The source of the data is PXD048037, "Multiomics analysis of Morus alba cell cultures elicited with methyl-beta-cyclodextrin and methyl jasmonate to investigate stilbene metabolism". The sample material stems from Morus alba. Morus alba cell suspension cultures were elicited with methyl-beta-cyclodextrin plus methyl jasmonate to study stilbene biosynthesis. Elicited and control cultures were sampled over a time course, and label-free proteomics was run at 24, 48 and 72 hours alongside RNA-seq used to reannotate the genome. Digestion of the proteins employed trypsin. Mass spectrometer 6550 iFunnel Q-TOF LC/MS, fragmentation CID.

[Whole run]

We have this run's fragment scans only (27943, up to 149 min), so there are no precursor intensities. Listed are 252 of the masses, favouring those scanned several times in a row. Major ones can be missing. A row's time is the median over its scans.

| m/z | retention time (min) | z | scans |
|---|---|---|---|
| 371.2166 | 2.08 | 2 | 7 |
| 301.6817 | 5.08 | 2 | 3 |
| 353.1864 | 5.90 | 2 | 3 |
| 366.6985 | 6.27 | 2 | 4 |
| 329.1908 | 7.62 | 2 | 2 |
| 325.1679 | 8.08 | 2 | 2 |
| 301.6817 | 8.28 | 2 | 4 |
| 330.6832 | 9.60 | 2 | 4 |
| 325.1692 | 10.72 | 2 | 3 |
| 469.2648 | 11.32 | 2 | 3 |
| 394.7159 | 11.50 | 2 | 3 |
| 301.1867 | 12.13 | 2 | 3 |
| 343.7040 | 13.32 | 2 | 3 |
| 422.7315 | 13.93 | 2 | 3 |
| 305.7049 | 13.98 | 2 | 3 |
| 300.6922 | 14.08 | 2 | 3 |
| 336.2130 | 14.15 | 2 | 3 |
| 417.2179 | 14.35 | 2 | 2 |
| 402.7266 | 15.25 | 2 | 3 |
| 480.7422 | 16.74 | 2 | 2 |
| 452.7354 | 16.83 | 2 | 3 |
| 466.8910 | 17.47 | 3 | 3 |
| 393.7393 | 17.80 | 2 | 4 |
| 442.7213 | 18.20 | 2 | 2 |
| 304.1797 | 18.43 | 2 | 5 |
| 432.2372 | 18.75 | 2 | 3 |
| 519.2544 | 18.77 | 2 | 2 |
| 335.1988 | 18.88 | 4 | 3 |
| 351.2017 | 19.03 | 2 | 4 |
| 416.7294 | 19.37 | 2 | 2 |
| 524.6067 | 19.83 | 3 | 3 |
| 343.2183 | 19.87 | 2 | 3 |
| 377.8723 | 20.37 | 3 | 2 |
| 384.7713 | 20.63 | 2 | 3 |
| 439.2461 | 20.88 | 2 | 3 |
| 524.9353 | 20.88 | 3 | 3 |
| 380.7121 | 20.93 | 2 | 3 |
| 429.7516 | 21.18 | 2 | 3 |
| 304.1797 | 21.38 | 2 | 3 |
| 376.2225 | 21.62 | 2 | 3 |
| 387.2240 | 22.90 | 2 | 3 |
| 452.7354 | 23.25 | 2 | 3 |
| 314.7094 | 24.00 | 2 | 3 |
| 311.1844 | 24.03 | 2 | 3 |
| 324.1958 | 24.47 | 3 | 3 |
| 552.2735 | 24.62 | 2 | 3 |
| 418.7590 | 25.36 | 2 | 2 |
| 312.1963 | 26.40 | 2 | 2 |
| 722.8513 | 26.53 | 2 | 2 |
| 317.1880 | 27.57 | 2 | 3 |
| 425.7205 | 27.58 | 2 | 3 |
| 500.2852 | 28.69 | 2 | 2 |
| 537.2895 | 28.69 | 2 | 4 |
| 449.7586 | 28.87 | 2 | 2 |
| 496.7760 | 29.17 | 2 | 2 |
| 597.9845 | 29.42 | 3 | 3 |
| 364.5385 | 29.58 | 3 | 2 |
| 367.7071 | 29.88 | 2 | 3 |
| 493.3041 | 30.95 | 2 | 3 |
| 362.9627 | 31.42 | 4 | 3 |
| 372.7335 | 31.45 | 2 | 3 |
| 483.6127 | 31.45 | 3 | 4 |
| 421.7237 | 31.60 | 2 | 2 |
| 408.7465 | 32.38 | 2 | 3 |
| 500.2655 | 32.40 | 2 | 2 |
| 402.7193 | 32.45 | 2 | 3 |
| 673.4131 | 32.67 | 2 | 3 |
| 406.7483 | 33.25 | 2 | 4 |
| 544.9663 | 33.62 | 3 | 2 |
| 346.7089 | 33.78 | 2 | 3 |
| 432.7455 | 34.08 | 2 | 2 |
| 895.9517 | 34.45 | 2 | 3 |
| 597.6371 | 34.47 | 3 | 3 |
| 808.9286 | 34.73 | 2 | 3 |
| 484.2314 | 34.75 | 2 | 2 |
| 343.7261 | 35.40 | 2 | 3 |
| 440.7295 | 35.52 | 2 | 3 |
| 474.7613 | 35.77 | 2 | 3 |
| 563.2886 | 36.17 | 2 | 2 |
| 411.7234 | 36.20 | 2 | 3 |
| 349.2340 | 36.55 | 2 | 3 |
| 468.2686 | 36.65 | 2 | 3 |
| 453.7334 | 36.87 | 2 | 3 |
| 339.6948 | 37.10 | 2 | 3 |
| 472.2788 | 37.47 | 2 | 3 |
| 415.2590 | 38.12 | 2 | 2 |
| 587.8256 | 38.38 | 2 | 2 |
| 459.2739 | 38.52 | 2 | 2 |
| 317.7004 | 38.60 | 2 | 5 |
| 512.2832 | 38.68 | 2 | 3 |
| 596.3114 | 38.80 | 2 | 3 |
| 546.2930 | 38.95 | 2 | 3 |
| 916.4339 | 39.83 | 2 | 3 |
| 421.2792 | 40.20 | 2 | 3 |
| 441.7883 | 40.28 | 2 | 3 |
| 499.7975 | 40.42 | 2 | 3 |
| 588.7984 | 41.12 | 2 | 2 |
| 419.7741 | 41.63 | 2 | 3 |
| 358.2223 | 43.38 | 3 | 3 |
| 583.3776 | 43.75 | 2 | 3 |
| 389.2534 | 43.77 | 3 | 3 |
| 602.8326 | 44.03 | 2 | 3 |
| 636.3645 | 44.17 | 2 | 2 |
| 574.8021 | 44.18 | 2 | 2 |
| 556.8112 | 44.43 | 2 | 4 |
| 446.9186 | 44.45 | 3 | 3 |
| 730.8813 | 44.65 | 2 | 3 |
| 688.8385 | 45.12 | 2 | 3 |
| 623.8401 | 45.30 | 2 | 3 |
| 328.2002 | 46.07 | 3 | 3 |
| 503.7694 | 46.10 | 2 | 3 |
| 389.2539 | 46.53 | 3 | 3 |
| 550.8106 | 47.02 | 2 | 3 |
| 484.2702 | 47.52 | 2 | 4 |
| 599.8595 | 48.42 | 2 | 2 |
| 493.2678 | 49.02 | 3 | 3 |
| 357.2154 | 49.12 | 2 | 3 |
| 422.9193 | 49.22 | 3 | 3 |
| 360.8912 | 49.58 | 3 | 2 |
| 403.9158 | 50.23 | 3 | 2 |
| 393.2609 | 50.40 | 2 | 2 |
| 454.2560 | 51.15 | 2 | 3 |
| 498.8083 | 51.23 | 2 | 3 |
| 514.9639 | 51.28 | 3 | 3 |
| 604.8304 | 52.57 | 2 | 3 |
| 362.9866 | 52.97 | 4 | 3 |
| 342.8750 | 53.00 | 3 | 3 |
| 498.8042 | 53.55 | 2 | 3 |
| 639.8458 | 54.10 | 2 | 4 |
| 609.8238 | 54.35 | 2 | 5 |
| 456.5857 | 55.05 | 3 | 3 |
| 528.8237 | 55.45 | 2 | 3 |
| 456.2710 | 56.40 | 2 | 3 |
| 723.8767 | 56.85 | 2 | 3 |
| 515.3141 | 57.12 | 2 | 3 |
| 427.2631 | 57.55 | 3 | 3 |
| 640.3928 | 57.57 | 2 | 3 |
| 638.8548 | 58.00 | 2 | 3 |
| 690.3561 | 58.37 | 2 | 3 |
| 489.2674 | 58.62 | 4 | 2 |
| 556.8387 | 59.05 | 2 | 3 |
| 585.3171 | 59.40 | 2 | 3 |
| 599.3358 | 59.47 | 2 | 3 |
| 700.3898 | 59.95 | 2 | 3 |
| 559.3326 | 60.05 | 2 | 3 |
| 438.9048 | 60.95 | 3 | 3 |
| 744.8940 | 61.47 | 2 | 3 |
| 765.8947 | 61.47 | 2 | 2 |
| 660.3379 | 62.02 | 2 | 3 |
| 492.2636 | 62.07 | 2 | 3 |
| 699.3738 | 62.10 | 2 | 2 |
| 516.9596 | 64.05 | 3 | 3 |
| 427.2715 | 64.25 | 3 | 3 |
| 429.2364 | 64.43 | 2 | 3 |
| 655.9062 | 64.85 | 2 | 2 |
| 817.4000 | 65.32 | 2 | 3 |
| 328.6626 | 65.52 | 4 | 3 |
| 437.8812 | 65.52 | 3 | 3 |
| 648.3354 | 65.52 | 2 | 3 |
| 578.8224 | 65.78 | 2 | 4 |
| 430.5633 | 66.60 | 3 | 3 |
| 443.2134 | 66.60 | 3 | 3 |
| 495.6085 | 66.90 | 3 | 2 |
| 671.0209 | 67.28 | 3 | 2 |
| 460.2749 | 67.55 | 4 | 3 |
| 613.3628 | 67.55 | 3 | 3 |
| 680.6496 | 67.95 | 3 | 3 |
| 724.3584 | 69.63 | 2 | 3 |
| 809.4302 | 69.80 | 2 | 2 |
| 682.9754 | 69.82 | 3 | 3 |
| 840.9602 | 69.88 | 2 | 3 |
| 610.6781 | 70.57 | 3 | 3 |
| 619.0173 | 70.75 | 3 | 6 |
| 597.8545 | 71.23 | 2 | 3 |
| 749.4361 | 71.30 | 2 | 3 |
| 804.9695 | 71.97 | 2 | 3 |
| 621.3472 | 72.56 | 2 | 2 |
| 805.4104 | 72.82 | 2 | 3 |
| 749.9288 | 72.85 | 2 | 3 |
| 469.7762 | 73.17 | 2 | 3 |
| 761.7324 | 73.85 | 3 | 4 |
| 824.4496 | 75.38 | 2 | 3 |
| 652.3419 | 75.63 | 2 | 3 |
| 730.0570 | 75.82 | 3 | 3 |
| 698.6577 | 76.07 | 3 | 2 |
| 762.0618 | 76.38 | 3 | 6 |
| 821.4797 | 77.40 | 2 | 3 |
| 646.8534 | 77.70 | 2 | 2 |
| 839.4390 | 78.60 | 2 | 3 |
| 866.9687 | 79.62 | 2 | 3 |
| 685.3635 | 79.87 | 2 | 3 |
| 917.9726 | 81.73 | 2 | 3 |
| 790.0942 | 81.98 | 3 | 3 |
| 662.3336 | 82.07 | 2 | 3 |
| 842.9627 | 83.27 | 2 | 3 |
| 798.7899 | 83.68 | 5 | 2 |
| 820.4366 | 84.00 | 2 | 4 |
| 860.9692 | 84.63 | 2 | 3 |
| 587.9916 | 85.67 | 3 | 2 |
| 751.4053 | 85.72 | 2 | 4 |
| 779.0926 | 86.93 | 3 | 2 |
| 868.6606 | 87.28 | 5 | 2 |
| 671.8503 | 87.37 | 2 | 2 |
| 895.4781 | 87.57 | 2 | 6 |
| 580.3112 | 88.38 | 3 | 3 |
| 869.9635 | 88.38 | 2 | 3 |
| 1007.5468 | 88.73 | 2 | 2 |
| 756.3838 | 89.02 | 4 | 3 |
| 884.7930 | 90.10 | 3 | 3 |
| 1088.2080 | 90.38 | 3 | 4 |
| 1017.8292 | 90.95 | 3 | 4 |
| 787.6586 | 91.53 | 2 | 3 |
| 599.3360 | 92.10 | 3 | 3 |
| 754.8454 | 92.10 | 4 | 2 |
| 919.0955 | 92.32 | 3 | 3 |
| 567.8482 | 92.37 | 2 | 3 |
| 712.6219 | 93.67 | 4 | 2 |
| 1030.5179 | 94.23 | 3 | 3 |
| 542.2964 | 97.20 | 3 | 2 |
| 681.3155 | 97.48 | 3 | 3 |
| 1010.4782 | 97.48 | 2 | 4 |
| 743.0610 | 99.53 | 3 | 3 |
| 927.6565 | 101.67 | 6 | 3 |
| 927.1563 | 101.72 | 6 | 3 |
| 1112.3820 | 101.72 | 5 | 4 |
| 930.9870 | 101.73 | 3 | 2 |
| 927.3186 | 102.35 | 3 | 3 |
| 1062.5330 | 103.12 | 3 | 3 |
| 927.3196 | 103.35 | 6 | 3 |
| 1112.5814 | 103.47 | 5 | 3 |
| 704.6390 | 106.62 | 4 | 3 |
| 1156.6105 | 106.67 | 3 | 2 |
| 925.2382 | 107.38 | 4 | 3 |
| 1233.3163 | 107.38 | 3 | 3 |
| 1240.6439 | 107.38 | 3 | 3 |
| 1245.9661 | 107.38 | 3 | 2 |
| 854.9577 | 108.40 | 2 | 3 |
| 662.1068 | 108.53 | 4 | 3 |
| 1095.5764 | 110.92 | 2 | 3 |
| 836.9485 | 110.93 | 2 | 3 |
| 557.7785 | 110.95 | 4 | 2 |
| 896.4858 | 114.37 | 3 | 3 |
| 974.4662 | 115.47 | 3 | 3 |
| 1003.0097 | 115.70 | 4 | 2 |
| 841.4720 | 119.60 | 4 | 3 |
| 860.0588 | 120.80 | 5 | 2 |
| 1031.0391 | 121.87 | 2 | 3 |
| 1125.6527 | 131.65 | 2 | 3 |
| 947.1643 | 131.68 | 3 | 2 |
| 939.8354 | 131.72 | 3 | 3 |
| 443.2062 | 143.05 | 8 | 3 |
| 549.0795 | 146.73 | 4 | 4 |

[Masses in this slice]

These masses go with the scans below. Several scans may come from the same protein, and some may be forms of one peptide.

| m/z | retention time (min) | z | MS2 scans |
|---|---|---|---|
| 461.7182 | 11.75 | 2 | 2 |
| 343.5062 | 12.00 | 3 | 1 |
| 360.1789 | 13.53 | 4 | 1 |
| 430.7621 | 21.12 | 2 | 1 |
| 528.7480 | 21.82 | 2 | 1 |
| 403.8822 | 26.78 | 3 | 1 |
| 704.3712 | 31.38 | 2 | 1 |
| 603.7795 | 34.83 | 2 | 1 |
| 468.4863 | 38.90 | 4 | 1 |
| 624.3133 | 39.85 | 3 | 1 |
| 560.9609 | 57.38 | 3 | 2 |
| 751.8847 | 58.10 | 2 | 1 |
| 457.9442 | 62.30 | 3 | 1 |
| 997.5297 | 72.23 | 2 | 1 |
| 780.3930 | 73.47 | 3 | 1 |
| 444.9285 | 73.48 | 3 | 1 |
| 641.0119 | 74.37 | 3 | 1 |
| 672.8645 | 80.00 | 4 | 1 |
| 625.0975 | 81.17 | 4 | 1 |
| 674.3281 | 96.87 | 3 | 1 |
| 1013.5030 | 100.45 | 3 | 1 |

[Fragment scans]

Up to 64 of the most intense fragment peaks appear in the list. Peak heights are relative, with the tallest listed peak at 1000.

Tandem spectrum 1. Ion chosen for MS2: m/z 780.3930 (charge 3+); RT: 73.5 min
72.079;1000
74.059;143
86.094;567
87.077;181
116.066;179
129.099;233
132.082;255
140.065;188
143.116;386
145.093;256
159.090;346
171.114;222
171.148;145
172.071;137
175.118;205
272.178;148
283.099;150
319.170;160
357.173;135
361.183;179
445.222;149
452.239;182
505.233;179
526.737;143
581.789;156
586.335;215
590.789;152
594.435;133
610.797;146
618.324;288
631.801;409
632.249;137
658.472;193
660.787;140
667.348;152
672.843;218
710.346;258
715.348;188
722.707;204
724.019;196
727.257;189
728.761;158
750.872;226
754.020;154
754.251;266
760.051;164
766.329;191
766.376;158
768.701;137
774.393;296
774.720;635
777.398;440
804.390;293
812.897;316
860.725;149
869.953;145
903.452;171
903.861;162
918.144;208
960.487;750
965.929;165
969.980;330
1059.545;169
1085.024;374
Fragment assignments: no assignments
Peptide call: unidentified

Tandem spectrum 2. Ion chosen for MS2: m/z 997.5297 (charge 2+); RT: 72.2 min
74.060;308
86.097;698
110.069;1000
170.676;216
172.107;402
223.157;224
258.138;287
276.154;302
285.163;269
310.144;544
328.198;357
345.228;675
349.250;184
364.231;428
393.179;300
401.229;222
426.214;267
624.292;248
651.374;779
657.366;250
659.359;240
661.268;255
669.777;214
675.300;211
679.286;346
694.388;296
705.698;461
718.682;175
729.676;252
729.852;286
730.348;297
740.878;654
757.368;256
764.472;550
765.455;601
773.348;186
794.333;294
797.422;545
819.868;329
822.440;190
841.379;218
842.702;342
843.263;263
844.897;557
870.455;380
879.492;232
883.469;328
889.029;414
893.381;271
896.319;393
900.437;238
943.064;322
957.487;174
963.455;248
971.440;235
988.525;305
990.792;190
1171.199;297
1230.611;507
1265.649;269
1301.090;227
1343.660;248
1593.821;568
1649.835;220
Fragment assignments: y3 +IGR (345.228), y8 (870.455), y9 +S (957.487), y12 +DGT (1230.611), y13 +I (1343.660), y14^2+ +H (740.878), y15 +L (1593.821), y15^2+ (797.422), b6 (651.374), b7 +I (764.472), b8 +D (879.492), b16 (1649.835), y3-17 (328.198), b14-18^2+ (694.388), precursor-18^2+ (988.525), internal-LLH (364.231), immonium T (74.060), immonium L/I (86.097), immonium H (110.069)
Peptide call: SSLLLHIDGTSPIAEDIGR
Match confidence: 90%

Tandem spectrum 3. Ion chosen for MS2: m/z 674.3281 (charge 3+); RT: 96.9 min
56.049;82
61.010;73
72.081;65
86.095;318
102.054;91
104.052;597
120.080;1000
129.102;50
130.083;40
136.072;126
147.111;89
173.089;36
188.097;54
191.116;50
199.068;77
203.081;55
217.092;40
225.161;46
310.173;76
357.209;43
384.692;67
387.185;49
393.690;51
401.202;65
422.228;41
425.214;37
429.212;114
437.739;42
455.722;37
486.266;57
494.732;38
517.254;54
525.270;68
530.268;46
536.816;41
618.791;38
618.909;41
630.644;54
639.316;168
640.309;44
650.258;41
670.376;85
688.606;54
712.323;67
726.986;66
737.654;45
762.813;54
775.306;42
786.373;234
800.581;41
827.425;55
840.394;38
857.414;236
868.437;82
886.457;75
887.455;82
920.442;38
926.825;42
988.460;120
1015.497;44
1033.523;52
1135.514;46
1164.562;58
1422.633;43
Fragment assignments: y1 +K (147.111), y2 +Y (310.173), y4 +TN (525.270), y5 +N (639.316), y6 +F (786.373), y6^2+ (393.690), y7 +A (857.414), y7^2+ (429.212), y8 +M (988.460), y8^2+ (494.732), y9 +F (1135.514), y12 +AES (1422.633), b4 (357.209), b7 +EIA (670.376), b9 +ES (886.457), b10 +F (1033.523), b11 +M (1164.562), y6-18^2+ (384.692), y7-17 (840.394), b9-18 (868.437), b10-18 (1015.497), a2 (129.102), internal-GISE (387.185), internal-SEIA (401.202), immonium V (72.081), immonium L/I (86.095), immonium E (102.054), immonium M (104.052), immonium F (120.080), b9 isotope (887.455)
Peptide call: VGISEIAESFMAFNTNYK
Match confidence: 99%

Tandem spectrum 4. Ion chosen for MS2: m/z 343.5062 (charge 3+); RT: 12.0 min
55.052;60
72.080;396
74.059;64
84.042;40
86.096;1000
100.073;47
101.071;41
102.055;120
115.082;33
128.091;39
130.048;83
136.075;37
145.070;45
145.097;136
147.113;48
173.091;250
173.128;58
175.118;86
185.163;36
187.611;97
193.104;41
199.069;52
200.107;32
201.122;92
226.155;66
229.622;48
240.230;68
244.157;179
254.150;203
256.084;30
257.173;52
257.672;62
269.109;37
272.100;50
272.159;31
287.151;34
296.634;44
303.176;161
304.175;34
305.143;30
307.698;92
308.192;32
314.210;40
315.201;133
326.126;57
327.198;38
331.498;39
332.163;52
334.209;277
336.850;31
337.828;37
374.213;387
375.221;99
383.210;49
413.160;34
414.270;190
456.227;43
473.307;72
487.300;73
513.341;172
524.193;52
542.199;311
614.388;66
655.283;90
Fragment assignments: y1 +R (175.118), y2 +Q (303.176), y3 +A (374.213), y3^2+ (187.611), y4 +L (487.300), y4^2+ (244.157), b2 +HM (269.109), b3 +G (326.126), b4 +S (413.160), b5 +E (542.199), b6 +L (655.283), b5-18 (524.193), precursor-17^3+ (337.828), immonium L/I (86.096), immonium Q (101.071), immonium E (102.055)
Peptide call: HMGSELAQR
Match confidence: 90%

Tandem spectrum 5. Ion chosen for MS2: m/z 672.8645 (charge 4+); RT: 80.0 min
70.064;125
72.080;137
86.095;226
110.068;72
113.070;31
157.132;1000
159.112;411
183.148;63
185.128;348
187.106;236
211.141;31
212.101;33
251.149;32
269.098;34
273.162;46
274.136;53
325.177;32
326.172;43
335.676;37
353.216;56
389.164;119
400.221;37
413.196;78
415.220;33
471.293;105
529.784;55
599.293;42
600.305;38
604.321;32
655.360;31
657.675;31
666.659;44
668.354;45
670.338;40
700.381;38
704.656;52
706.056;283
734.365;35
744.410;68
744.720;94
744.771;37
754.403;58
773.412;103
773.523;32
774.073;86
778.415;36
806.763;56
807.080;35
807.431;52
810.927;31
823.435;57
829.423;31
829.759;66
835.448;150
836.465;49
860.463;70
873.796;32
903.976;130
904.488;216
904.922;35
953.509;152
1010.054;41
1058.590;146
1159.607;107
Fragment assignments: y4 (471.293), y10^2+ (604.321), y13^2+ +NWL (810.927), y14^2+ +V (860.463), y15^2+ +S (903.976), y16^2+ +V (953.509), y17^2+ +I (1010.054), y18^2+ +P (1058.590), y18^3+ (706.056), y20^2+ +SD (1159.607), y20^3+ (773.412), y22^3+ +SV (835.448), b2 +AI (185.128), b7 (670.338), b4-18 (353.216), a2 (157.132), precursor-18^4+ (668.354), internal-SV-28 (159.112), internal-SV (187.106), internal-PN (212.101), internal-LH (251.149), internal-DPI (326.172), internal-SVSD (389.164), internal-VSVN (400.221), immonium P (70.064), immonium V (72.080), immonium L/I (86.095)
Peptide call: AISVSDPIVSVNWLHENLKDPNLK
Match confidence: 90%

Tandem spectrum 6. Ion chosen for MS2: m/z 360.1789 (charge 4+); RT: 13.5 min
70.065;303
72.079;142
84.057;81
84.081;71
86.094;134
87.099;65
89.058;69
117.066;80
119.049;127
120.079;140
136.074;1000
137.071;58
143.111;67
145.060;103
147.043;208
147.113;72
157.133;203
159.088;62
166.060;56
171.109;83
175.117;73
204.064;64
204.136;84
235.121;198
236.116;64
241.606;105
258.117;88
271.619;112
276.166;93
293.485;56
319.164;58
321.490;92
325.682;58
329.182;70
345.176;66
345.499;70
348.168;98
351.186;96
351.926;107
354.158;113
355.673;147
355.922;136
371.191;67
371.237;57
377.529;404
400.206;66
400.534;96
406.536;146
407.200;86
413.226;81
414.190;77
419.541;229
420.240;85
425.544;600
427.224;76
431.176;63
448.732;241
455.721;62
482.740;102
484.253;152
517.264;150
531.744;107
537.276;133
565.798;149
Fragment assignments: y1 +R (175.117), y2 +T (276.166), y3 +H (413.226), y7^2+ (400.206), y8^2+ +P (448.732), y9^2+ +H (517.264), y9^3+ (345.176), y10^2+ +P (565.798), y10^3+ (377.529), y11^3+ +S (406.536), y12^3+ +G (425.544), b5^2+ (271.619), b7^2+ +PA (355.673), b9^2+ +VT (455.721), precursor-17^4+ (355.922), internal-GS-28 (117.066), internal-GS (145.060), immonium P (70.065), immonium V (72.079), immonium Y (136.074)
Peptide call: YGSPHPAVTDHTR
Match confidence: 99%

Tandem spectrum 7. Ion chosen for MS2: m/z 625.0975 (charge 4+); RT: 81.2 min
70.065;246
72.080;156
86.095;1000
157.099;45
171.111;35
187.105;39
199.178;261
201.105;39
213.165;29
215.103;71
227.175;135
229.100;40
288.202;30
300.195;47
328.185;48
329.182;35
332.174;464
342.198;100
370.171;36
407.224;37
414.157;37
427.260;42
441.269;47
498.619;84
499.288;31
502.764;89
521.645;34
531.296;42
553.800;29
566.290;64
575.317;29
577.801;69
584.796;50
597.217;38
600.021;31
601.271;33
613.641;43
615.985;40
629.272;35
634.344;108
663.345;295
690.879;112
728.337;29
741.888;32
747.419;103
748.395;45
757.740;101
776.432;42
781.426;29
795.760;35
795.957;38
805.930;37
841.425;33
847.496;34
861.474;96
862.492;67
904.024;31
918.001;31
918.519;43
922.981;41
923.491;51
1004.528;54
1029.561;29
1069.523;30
Fragment assignments: y6 (566.290), y7 +P (663.345), y7^2+ (332.174), y8 +I (776.432), y10 +PM (1004.528), y10^2+ (502.764), y14^2+ (741.888), y15^2+ +Q (805.930), y17^2+ +PH (922.981), y21^3+ (757.740), b2 +LL (227.175), b3 +D (342.198), b4 +V (441.269), b12^2+ (690.879), b13^2+ +L (747.419), b13^3+ (498.619), b14^2+ +P (795.957), b15^2+ +M (861.474), b16^2+ +I (918.001), b9-18^2+ (499.288), b19-18^2+ (1029.561), a2 (199.178), internal-PM-28 (201.105), internal-DV (215.103), internal-PM (229.100), internal-LDV (328.185), internal-PSGGA (370.171), immonium P (70.065), immonium V (72.080), immonium L/I (86.095), y17^2+ isotope (923.491)
Peptide call: LLDVIVPHQEHVLPMIPSGGAFK
Match confidence: 99%

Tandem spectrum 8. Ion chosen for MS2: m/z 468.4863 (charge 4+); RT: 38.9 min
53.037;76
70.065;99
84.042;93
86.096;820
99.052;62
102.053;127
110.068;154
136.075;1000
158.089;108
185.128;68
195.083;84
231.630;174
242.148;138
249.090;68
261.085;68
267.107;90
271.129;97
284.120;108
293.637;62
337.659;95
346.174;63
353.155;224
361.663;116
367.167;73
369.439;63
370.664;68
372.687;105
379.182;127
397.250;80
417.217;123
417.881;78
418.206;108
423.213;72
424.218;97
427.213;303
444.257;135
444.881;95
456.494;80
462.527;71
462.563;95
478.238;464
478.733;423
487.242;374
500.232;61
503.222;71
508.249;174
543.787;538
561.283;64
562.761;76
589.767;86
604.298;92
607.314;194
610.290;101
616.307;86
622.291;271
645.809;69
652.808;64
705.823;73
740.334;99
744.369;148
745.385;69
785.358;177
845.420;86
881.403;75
Fragment assignments: y4 (444.257), y5 +Y (607.314), y6 +H (744.369), y6^2+ (372.687), y7 +T (845.420), y7^2+ (423.213), y8^2+ +Q (487.242), y9^2+ +I (543.787), y10^3+ +Y (417.217), b2 +EH (267.107), b4 +LQ (508.249), b5 +N (622.291), b6 +Y (785.358), y1-17 (158.089), y8-18^2+ (478.238), y8-17^2+ (478.733), y10-18^2+ (616.307), b7-17 (881.403), b11-17^2+ (705.823), a1 (102.053), internal-LQ (242.148), internal-QTH (367.167), internal-THYT (503.222), immonium P (70.065), immonium E-18 (84.042), immonium L/I (86.096), immonium H (110.068), immonium Y (136.075)
Peptide call: EHLQNYIQTHYTAPR
Match confidence: 99%

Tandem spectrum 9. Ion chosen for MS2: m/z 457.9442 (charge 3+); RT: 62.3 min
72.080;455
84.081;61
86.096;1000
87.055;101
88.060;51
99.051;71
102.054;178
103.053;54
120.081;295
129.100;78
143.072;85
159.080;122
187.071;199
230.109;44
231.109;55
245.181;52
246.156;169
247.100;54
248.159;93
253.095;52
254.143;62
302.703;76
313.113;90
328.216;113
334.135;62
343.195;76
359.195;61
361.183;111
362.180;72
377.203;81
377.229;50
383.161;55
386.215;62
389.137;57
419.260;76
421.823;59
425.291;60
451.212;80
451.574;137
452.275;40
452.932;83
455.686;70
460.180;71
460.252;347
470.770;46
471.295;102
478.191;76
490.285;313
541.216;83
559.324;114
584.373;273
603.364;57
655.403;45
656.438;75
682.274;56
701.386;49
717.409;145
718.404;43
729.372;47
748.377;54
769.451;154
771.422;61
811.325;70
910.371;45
Fragment assignments: y2 +TK (248.159), y3 +E (377.203), y4 +L (490.285), y5 +I (603.364), y6 +N (717.409), b5 (471.295), b6 +I (584.373), b7 +A (655.403), b7^2+ (328.216), b8 +N (769.451), y1-18 (129.100), y3-18 (359.195), y7-17 (771.422), y7-17^2+ (386.215), precursor-17^3+ (452.275), internal-LSAA (343.195), immonium K-17 (84.081), immonium L/I (86.096), immonium N (87.055), immonium E (102.054)
Peptide call: KLSAAIANILETK
Match confidence: 99%

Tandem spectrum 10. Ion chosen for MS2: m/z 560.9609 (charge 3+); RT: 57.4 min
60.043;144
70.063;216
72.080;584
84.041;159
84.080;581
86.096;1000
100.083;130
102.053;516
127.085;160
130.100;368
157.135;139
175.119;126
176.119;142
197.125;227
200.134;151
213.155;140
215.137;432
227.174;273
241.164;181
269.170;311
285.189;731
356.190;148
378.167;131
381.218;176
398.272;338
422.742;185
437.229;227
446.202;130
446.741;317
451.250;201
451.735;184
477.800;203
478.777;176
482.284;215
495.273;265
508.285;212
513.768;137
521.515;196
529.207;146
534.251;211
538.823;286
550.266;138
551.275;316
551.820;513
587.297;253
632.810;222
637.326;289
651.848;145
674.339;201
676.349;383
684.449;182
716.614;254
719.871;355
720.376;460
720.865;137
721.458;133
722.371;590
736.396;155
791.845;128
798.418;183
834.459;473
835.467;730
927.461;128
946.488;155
Fragment assignments: y1 +R (175.119), y4 +GYL (508.285), y5 +E (637.326), y6 +V (736.396), y11^2+ (676.349), y12^2+ +S (719.871), b10^2+ (587.297), b7-18 (798.418), b8-18 (927.461), b9-18^2+ (513.768), a2 (215.137), immonium S (60.043), immonium P (70.063), immonium V (72.080), immonium K-17 (84.080), immonium L/I (86.096), y12^2+ isotope (720.376)
Peptide call: ELSPNKFEVEGYLR
Match confidence: 90%

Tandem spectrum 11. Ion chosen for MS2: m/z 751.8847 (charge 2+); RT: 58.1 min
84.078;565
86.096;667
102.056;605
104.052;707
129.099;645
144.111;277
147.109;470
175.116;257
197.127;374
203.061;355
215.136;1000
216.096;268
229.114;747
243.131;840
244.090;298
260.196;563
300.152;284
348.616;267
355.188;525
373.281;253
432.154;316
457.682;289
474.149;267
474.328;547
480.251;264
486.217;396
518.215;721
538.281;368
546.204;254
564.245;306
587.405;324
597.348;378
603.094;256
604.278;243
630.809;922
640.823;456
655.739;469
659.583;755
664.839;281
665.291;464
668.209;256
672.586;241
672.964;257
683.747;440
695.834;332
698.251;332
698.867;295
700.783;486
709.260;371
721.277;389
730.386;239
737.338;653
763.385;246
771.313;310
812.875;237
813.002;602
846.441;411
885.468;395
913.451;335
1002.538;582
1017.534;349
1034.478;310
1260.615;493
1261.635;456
Fragment assignments: y1 +K (147.109), y2 +L (260.196), y3 +I (373.281), y4 +T (474.328), y5 +L (587.405), y9 (1017.534), y12 +GGE (1260.615), y12^2+ (630.809), b2 +LE (243.131), b3 +G (300.152), b5 +GE (486.217), y8-17 (885.468), b7-18 (698.251), a2 (215.136), internal-EGG (244.090), immonium L/I (86.096)
Peptide call: LEGGEDDEALTILK
Match confidence: 99%

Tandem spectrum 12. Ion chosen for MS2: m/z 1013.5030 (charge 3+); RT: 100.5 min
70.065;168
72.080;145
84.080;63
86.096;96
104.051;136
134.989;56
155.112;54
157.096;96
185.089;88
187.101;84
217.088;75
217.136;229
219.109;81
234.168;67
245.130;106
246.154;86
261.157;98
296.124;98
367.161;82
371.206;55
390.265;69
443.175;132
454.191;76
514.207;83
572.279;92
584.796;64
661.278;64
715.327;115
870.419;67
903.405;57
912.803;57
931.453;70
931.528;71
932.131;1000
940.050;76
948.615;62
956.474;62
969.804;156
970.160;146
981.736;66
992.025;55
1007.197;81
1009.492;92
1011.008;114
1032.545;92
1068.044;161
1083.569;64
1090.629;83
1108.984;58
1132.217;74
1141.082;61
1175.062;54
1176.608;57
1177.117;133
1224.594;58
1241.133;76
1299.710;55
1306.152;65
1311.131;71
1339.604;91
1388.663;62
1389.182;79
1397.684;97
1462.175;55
Fragment assignments: y9 (1009.492), y22^2+ (1141.082), y23^2+ +A (1176.608), y24^2+ +E (1241.133), y27^2+ +PSE (1397.684), y27^3+ (932.131), b2 +ML (245.130), y27-18^2+ (1388.663), y27-17^2+ (1389.182), a2 (217.136), internal-PSEE (443.175), internal-PSEEAF (661.278), immonium P (70.065), immonium V (72.080), immonium K-17 (84.080), immonium L/I (86.096), immonium M (104.051), y23^2+ isotope (1177.117)
Peptide call: MLPSEEAFAAAVSALGIENKDDVVVYDGK
Match confidence: 60%

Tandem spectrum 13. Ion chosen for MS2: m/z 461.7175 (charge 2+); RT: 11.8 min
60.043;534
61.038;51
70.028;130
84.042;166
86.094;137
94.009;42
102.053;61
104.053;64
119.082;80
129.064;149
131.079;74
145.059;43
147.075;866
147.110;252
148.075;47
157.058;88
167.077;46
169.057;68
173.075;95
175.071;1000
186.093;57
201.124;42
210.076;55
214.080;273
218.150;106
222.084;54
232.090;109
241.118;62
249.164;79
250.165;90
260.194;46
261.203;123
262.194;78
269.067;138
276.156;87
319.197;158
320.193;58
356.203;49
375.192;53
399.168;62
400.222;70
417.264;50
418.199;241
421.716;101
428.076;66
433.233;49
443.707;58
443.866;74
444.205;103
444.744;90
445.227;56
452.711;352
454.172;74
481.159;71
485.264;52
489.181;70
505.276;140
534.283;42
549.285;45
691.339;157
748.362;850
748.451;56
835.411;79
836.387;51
Fragment assignments: y1 +K (147.110), y2 +A (218.150), y3 +T (319.197), y4 +W (505.276), y6 +GE (691.339), y7 +G (748.362), y8^2+ +S (418.199), b2 +SS (175.071), b3 +G (232.090), y2-17 (201.124), b2-18 (157.058), b3-18 (214.080), a1 (60.043), a2 (147.075), precursor-18^2+ (452.711), internal-SG (145.059), immonium E (102.053)
Peptide call: SSGGEWTAK
Match confidence: 99%

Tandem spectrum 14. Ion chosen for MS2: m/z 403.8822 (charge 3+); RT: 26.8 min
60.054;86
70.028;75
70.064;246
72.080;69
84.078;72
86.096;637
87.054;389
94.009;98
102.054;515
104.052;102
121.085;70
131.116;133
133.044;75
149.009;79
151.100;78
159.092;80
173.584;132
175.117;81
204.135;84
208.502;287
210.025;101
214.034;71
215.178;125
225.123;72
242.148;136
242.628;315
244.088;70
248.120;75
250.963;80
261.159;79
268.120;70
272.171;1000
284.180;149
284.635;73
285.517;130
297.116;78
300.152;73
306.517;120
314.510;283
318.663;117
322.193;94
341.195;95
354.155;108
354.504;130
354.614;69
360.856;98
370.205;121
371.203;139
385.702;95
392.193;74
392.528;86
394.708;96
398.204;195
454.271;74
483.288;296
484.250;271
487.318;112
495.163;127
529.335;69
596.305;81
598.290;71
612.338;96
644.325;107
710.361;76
Fragment assignments: y1 +R (175.117), y2 +P (272.171), y4 +PD (484.250), y4^2+ (242.628), y5 +N (598.290), b2 +LQ (242.148), b3 +Q (370.205), b4 +L (483.288), b5 +E (612.338), b2-17 (225.123), precursor-17^3+ (398.204), immonium P (70.064), immonium L/I (86.096), immonium N (87.054), immonium E (102.054)
Peptide call: LQQLENPDPR
Match confidence: 90%

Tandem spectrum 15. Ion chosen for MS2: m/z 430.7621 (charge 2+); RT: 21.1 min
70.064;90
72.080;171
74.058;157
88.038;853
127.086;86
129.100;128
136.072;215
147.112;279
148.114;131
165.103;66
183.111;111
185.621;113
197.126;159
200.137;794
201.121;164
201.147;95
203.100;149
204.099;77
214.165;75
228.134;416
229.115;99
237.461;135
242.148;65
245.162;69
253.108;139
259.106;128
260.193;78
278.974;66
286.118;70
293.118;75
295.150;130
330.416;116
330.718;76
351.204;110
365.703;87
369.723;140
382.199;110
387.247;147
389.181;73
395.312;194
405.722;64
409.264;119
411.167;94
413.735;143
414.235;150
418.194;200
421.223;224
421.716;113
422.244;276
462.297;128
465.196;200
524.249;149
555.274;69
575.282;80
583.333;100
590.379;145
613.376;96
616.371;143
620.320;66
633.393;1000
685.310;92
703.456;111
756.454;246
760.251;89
Fragment assignments: y1 +K (147.112), y4 +TIT (462.297), y5 +K[Carbamyl] (633.393), b2 +NI (228.134), b5 +K[Carbamyl]TI (613.376), y1-18 (129.100), y5-17 (616.371), a2 (200.137), precursor-17^2+ (422.244)
Peptide call: NIK[Carbamyl]TITK
Match confidence: 90%

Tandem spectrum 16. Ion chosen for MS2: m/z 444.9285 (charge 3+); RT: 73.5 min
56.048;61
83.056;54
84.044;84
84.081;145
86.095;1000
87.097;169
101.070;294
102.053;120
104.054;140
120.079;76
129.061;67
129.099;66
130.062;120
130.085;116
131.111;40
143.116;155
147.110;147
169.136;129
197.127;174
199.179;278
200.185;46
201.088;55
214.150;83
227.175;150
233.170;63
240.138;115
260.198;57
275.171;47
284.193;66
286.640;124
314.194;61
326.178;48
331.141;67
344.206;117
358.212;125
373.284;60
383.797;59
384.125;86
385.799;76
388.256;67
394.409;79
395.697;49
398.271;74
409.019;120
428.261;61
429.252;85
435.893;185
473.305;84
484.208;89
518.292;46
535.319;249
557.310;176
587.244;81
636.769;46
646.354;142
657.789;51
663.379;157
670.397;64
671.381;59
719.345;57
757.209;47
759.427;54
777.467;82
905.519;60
Fragment assignments: y1 +K (147.110), y2 +Q (275.171), y3 +L (388.256), y4 +F (535.319), y5 +Q (663.379), b2 +LI (227.175), b3 +M (358.212), b4 +A (429.252), b5 +Q (557.310), b6 +I (670.397), y1-17 (130.085), y4-17 (518.292), y5-17 (646.354), y6-17 (759.427), a2 (199.179), internal-MAQ (331.141), immonium Q-17 (84.044), immonium K-17 (84.081), immonium L/I (86.095), immonium Q (101.070), immonium M (104.054), immonium F (120.079)
Peptide call: LIMAQIQFLQK
Match confidence: 99%

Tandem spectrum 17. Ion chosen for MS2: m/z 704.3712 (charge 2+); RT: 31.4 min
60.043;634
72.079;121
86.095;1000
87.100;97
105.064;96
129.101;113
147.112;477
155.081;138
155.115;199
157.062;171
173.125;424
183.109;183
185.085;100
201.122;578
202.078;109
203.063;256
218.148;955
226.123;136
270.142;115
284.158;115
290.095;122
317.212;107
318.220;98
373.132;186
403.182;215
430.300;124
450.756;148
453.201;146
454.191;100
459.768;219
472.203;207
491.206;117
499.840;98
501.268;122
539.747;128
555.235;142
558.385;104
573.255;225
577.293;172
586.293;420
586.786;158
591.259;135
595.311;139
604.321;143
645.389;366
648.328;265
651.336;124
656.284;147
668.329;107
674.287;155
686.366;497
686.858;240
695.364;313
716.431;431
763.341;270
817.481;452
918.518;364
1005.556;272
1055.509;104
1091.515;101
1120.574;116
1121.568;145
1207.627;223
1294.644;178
Fragment assignments: y1 +K (147.112), y2 +A (218.148), y3 +V (317.212), y4 +L (430.300), y6 +SQ (645.389), y7 +A (716.431), y8 +T (817.481), y9 +T (918.518), y9^2+ (459.768), y10 +S (1005.556), y11 +D (1120.574), y12 +S (1207.627), y12^2+ (604.321), y13 +S (1294.644), b2 +LS (201.122), b4 +SD (403.182), b6 +ST (591.259), b8 +TA (763.341), b11 +SQL (1091.515), y1-18 (129.101), y9-18^2+ (450.756), y12-18^2+ (595.311), b3-18 (270.142), b5-18 (472.203), b6-18 (573.255), b7-18 (674.287), precursor-18^2+ (695.364), internal-SSD (290.095), immonium V (72.079), immonium L/I (86.095), immonium L/I isotope (87.100), y11 isotope (1121.568)
Peptide call: LSSDSTTASQLVAK
Match confidence: 99%

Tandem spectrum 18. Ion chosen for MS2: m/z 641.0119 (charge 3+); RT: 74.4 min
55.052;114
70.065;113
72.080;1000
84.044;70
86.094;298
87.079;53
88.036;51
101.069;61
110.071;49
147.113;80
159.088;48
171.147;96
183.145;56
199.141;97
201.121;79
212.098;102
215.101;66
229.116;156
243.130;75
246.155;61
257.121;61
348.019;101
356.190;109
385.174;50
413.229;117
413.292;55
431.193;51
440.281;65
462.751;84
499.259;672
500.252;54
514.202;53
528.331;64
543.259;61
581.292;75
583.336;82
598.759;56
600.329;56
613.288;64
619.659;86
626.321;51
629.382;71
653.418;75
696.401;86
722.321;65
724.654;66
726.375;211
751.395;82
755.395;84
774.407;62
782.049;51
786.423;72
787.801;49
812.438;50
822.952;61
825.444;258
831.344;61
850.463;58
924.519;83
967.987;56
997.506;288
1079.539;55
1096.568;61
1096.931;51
Fragment assignments: y1 +K (147.113), y5 (600.329), y6 +W (786.423), y8 +PN (997.506), y8^2+ (499.259), y9 +V (1096.568), b2 +DI (229.116), b5 +QQQ (613.288), b6 +L (726.375), b7 +V (825.444), b8 +V (924.519), y9-17 (1079.539), y13-17^2+ (774.407), a2 (201.121), immonium P (70.065), immonium V (72.080), immonium Q-17 (84.044), immonium L/I (86.094), immonium Q (101.069)
Peptide call: DIQQQLVVPNWDQPLK
Match confidence: 99%

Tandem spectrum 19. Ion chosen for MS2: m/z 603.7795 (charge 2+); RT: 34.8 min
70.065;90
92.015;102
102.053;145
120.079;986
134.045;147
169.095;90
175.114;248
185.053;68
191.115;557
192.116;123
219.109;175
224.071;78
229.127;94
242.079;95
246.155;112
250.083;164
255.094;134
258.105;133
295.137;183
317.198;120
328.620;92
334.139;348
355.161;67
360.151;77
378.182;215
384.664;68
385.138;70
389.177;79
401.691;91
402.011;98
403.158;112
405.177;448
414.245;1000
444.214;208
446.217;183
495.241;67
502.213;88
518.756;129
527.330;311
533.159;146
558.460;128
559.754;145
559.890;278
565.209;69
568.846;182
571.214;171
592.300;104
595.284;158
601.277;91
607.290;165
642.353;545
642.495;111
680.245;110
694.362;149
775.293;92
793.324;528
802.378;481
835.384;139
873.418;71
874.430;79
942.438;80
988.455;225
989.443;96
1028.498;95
Fragment assignments: y2 +AR (246.155), y3 +A (317.198), y4 +P (414.245), y5 +I (527.330), y6 +D (642.353), y7 +C[Carbamidomethyl] (802.378), y7^2+ (401.691), y8 +A (873.418), y9 +D (988.455), b2 +FA (219.109), b3 +D (334.139), b4 +A (405.177), b5 +C[Carbamidomethyl] (565.209), b6 +D (680.245), b7 +I (793.324), y2-17 (229.127), b7-18 (775.293), a2 (191.115), internal-PA (169.095), internal-ADA (258.105), immonium P (70.065), immonium F (120.079)
Peptide call: FADAC[Carbamidomethyl]DIPAAR
Match confidence: 99%

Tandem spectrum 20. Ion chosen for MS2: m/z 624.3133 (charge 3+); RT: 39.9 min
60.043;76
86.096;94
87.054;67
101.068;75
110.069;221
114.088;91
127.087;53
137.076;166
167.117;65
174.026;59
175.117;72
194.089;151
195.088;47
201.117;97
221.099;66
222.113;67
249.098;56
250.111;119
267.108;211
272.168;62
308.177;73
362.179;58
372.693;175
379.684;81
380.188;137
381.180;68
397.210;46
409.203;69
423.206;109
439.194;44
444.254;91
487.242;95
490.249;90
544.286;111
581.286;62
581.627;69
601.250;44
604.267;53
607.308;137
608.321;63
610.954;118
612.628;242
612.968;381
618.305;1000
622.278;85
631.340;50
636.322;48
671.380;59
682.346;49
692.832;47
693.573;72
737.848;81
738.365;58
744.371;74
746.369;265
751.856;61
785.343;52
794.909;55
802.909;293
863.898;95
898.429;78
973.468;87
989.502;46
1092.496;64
The same neutral mass as scan 8, in a different charge state. Shared peaks include scan 8's b5, b6, y4, y5, y6, y6^2+, y7^2+ and y8^2+.
Fragment assignments: y1 +R (175.117), y2 +P (272.168), y4 +TA (444.254), y5 +Y (607.308), y6 +H (744.371), y6^2+ (372.693), y7^2+ +T (423.206), y8 +Q (973.468), y8^2+ (487.242), y11^2+ +NYI (682.346), y12^2+ +Q (746.369), y13^2+ +L (802.909), b2 +EH (267.108), b3 +L (380.188), b5 +QN (622.278), b6 +Y (785.343), b7 +I (898.429), y12-17^2+ (737.848), b2-18 (249.098), b3-18 (362.179), b4-18 (490.249), b5-18 (604.267), precursor-18^3+ (618.305), immonium L/I (86.096), immonium N (87.054), immonium H (110.069)
Peptide call: EHLQNYIQTHYTAPR
Match confidence: 99%

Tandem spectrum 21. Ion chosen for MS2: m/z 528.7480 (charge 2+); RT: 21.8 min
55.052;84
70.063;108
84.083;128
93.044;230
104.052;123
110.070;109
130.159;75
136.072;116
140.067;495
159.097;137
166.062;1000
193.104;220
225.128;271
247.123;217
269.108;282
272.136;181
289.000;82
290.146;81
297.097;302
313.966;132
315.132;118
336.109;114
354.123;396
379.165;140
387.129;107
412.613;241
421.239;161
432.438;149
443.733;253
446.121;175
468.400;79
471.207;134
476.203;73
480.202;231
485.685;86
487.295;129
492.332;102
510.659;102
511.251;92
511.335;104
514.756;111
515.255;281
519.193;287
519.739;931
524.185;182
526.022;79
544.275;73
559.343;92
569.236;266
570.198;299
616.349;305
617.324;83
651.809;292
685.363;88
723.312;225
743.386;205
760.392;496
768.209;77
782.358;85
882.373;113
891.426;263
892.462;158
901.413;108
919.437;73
Against scan 4, this peptide measures about 27.98 Da heavier. Recurring here: that scan's y4. Shifted by that mass: that scan's b2 to 297.097, b5 to 570.198.
Fragment assignments: y4 (487.295), y5 +E (616.349), y7 +GS (760.392), y8 +M (891.426), b1 +[Formyl]-H (166.062), b2 +M (297.097), b3 +G (354.123), b5 +SE (570.198), b8 +LAQ (882.373), y6-18 (685.363), b3-18 (336.109), a2 (269.108), precursor-18^2+ (519.739), immonium M (104.052), immonium H (110.070)
Peptide call: [Formyl]-HMGSELAQR
Match confidence: 85%

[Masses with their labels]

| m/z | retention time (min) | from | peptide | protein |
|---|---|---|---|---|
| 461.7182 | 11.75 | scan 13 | SSGGEWTAK | 60S acidic ribosomal protein P3-2 (W9SDZ4) |
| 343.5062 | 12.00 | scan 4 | HMGSELAQR | mitochondrial processing peptidase (W9QID6) |
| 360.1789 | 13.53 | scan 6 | YGSPHPAVTDHTR | mitochondrial processing peptidase (W9QID6) |
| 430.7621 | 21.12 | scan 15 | NIK[Carbamyl]TITK | mitochondrial processing peptidase (W9QID6) |
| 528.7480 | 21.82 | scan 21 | [Formyl]-HMGSELAQR | mitochondrial processing peptidase (W9QID6) |
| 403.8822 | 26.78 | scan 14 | LQQLENPDPR | mitochondrial processing peptidase (W9QID6) |
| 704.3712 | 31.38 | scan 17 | LSSDSTTASQLVAK | mitochondrial processing peptidase (W9QID6) |
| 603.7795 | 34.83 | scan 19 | FADAC[Carbamidomethyl]DIPAAR | Acetolactate synthase (W9R5V6) |
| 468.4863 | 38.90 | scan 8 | EHLQNYIQTHYTAPR | mitochondrial processing peptidase (W9QID6) |
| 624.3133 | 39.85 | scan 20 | EHLQNYIQTHYTAPR | mitochondrial processing peptidase (W9QID6) |
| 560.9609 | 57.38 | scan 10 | ELSPNKFEVEGYLR | Uncharacterized protein (W9S4C0) |
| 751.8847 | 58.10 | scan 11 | LEGGEDDEALTILK | Uncharacterized protein (W9S4C0) |
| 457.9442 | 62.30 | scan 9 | KLSAAIANILETK | Macrophage migration inhibitory factor-like protein (W9RBD8) |
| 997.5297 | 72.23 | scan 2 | SSLLLHIDGTSPIAEDIGR | mitochondrial processing peptidase (W9QID6) |
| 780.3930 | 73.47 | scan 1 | unknown | - |
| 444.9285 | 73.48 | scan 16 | LIMAQIQFLQK | Uncharacterized protein (W9S4C0) |
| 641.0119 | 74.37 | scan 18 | DIQQQLVVPNWDQPLK | Acetolactate synthase (W9R5V6) |
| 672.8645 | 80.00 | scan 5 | AISVSDPIVSVNWLHENLKDPNLK | Sulfurtransferase (W9R534) |
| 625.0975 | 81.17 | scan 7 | LLDVIVPHQEHVLPMIPSGGAFK | Acetolactate synthase (W9R5V6) |
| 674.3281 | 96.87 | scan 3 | VGISEIAESFMAFNTNYK | mitochondrial processing peptidase (W9QID6) |
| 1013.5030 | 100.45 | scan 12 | MLPSEEAFAAAVSALGIENKDDVVVYDGK (uncertain) | Sulfurtransferase (W9R534), if the peptide is right |

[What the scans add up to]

- Scans 2, 3, 4, 6, 8, 14, 15, 17, 20 and 21: 8 peptides of mitochondrial processing peptidase (L484_021009, W9QID6, Morus notabilis). These scans cover residues 68-77, 81-93, 260-281, 306-319, 377-403 and 451-469 of its 534 residues.
- Scans 7, 18 and 19: 3 peptides of Acetolactate synthase (L484_001099, W9R5V6, Morus notabilis). These scans cover residues 252-267, 600-610 and 632-654 of its 666 residues.
- Scans 10, 11 and 16: 3 peptides of Uncharacterized protein (L484_002458, W9S4C0, Morus notabilis). These scans cover residues 59-72, 160-170 and 218-231 of its 245 residues.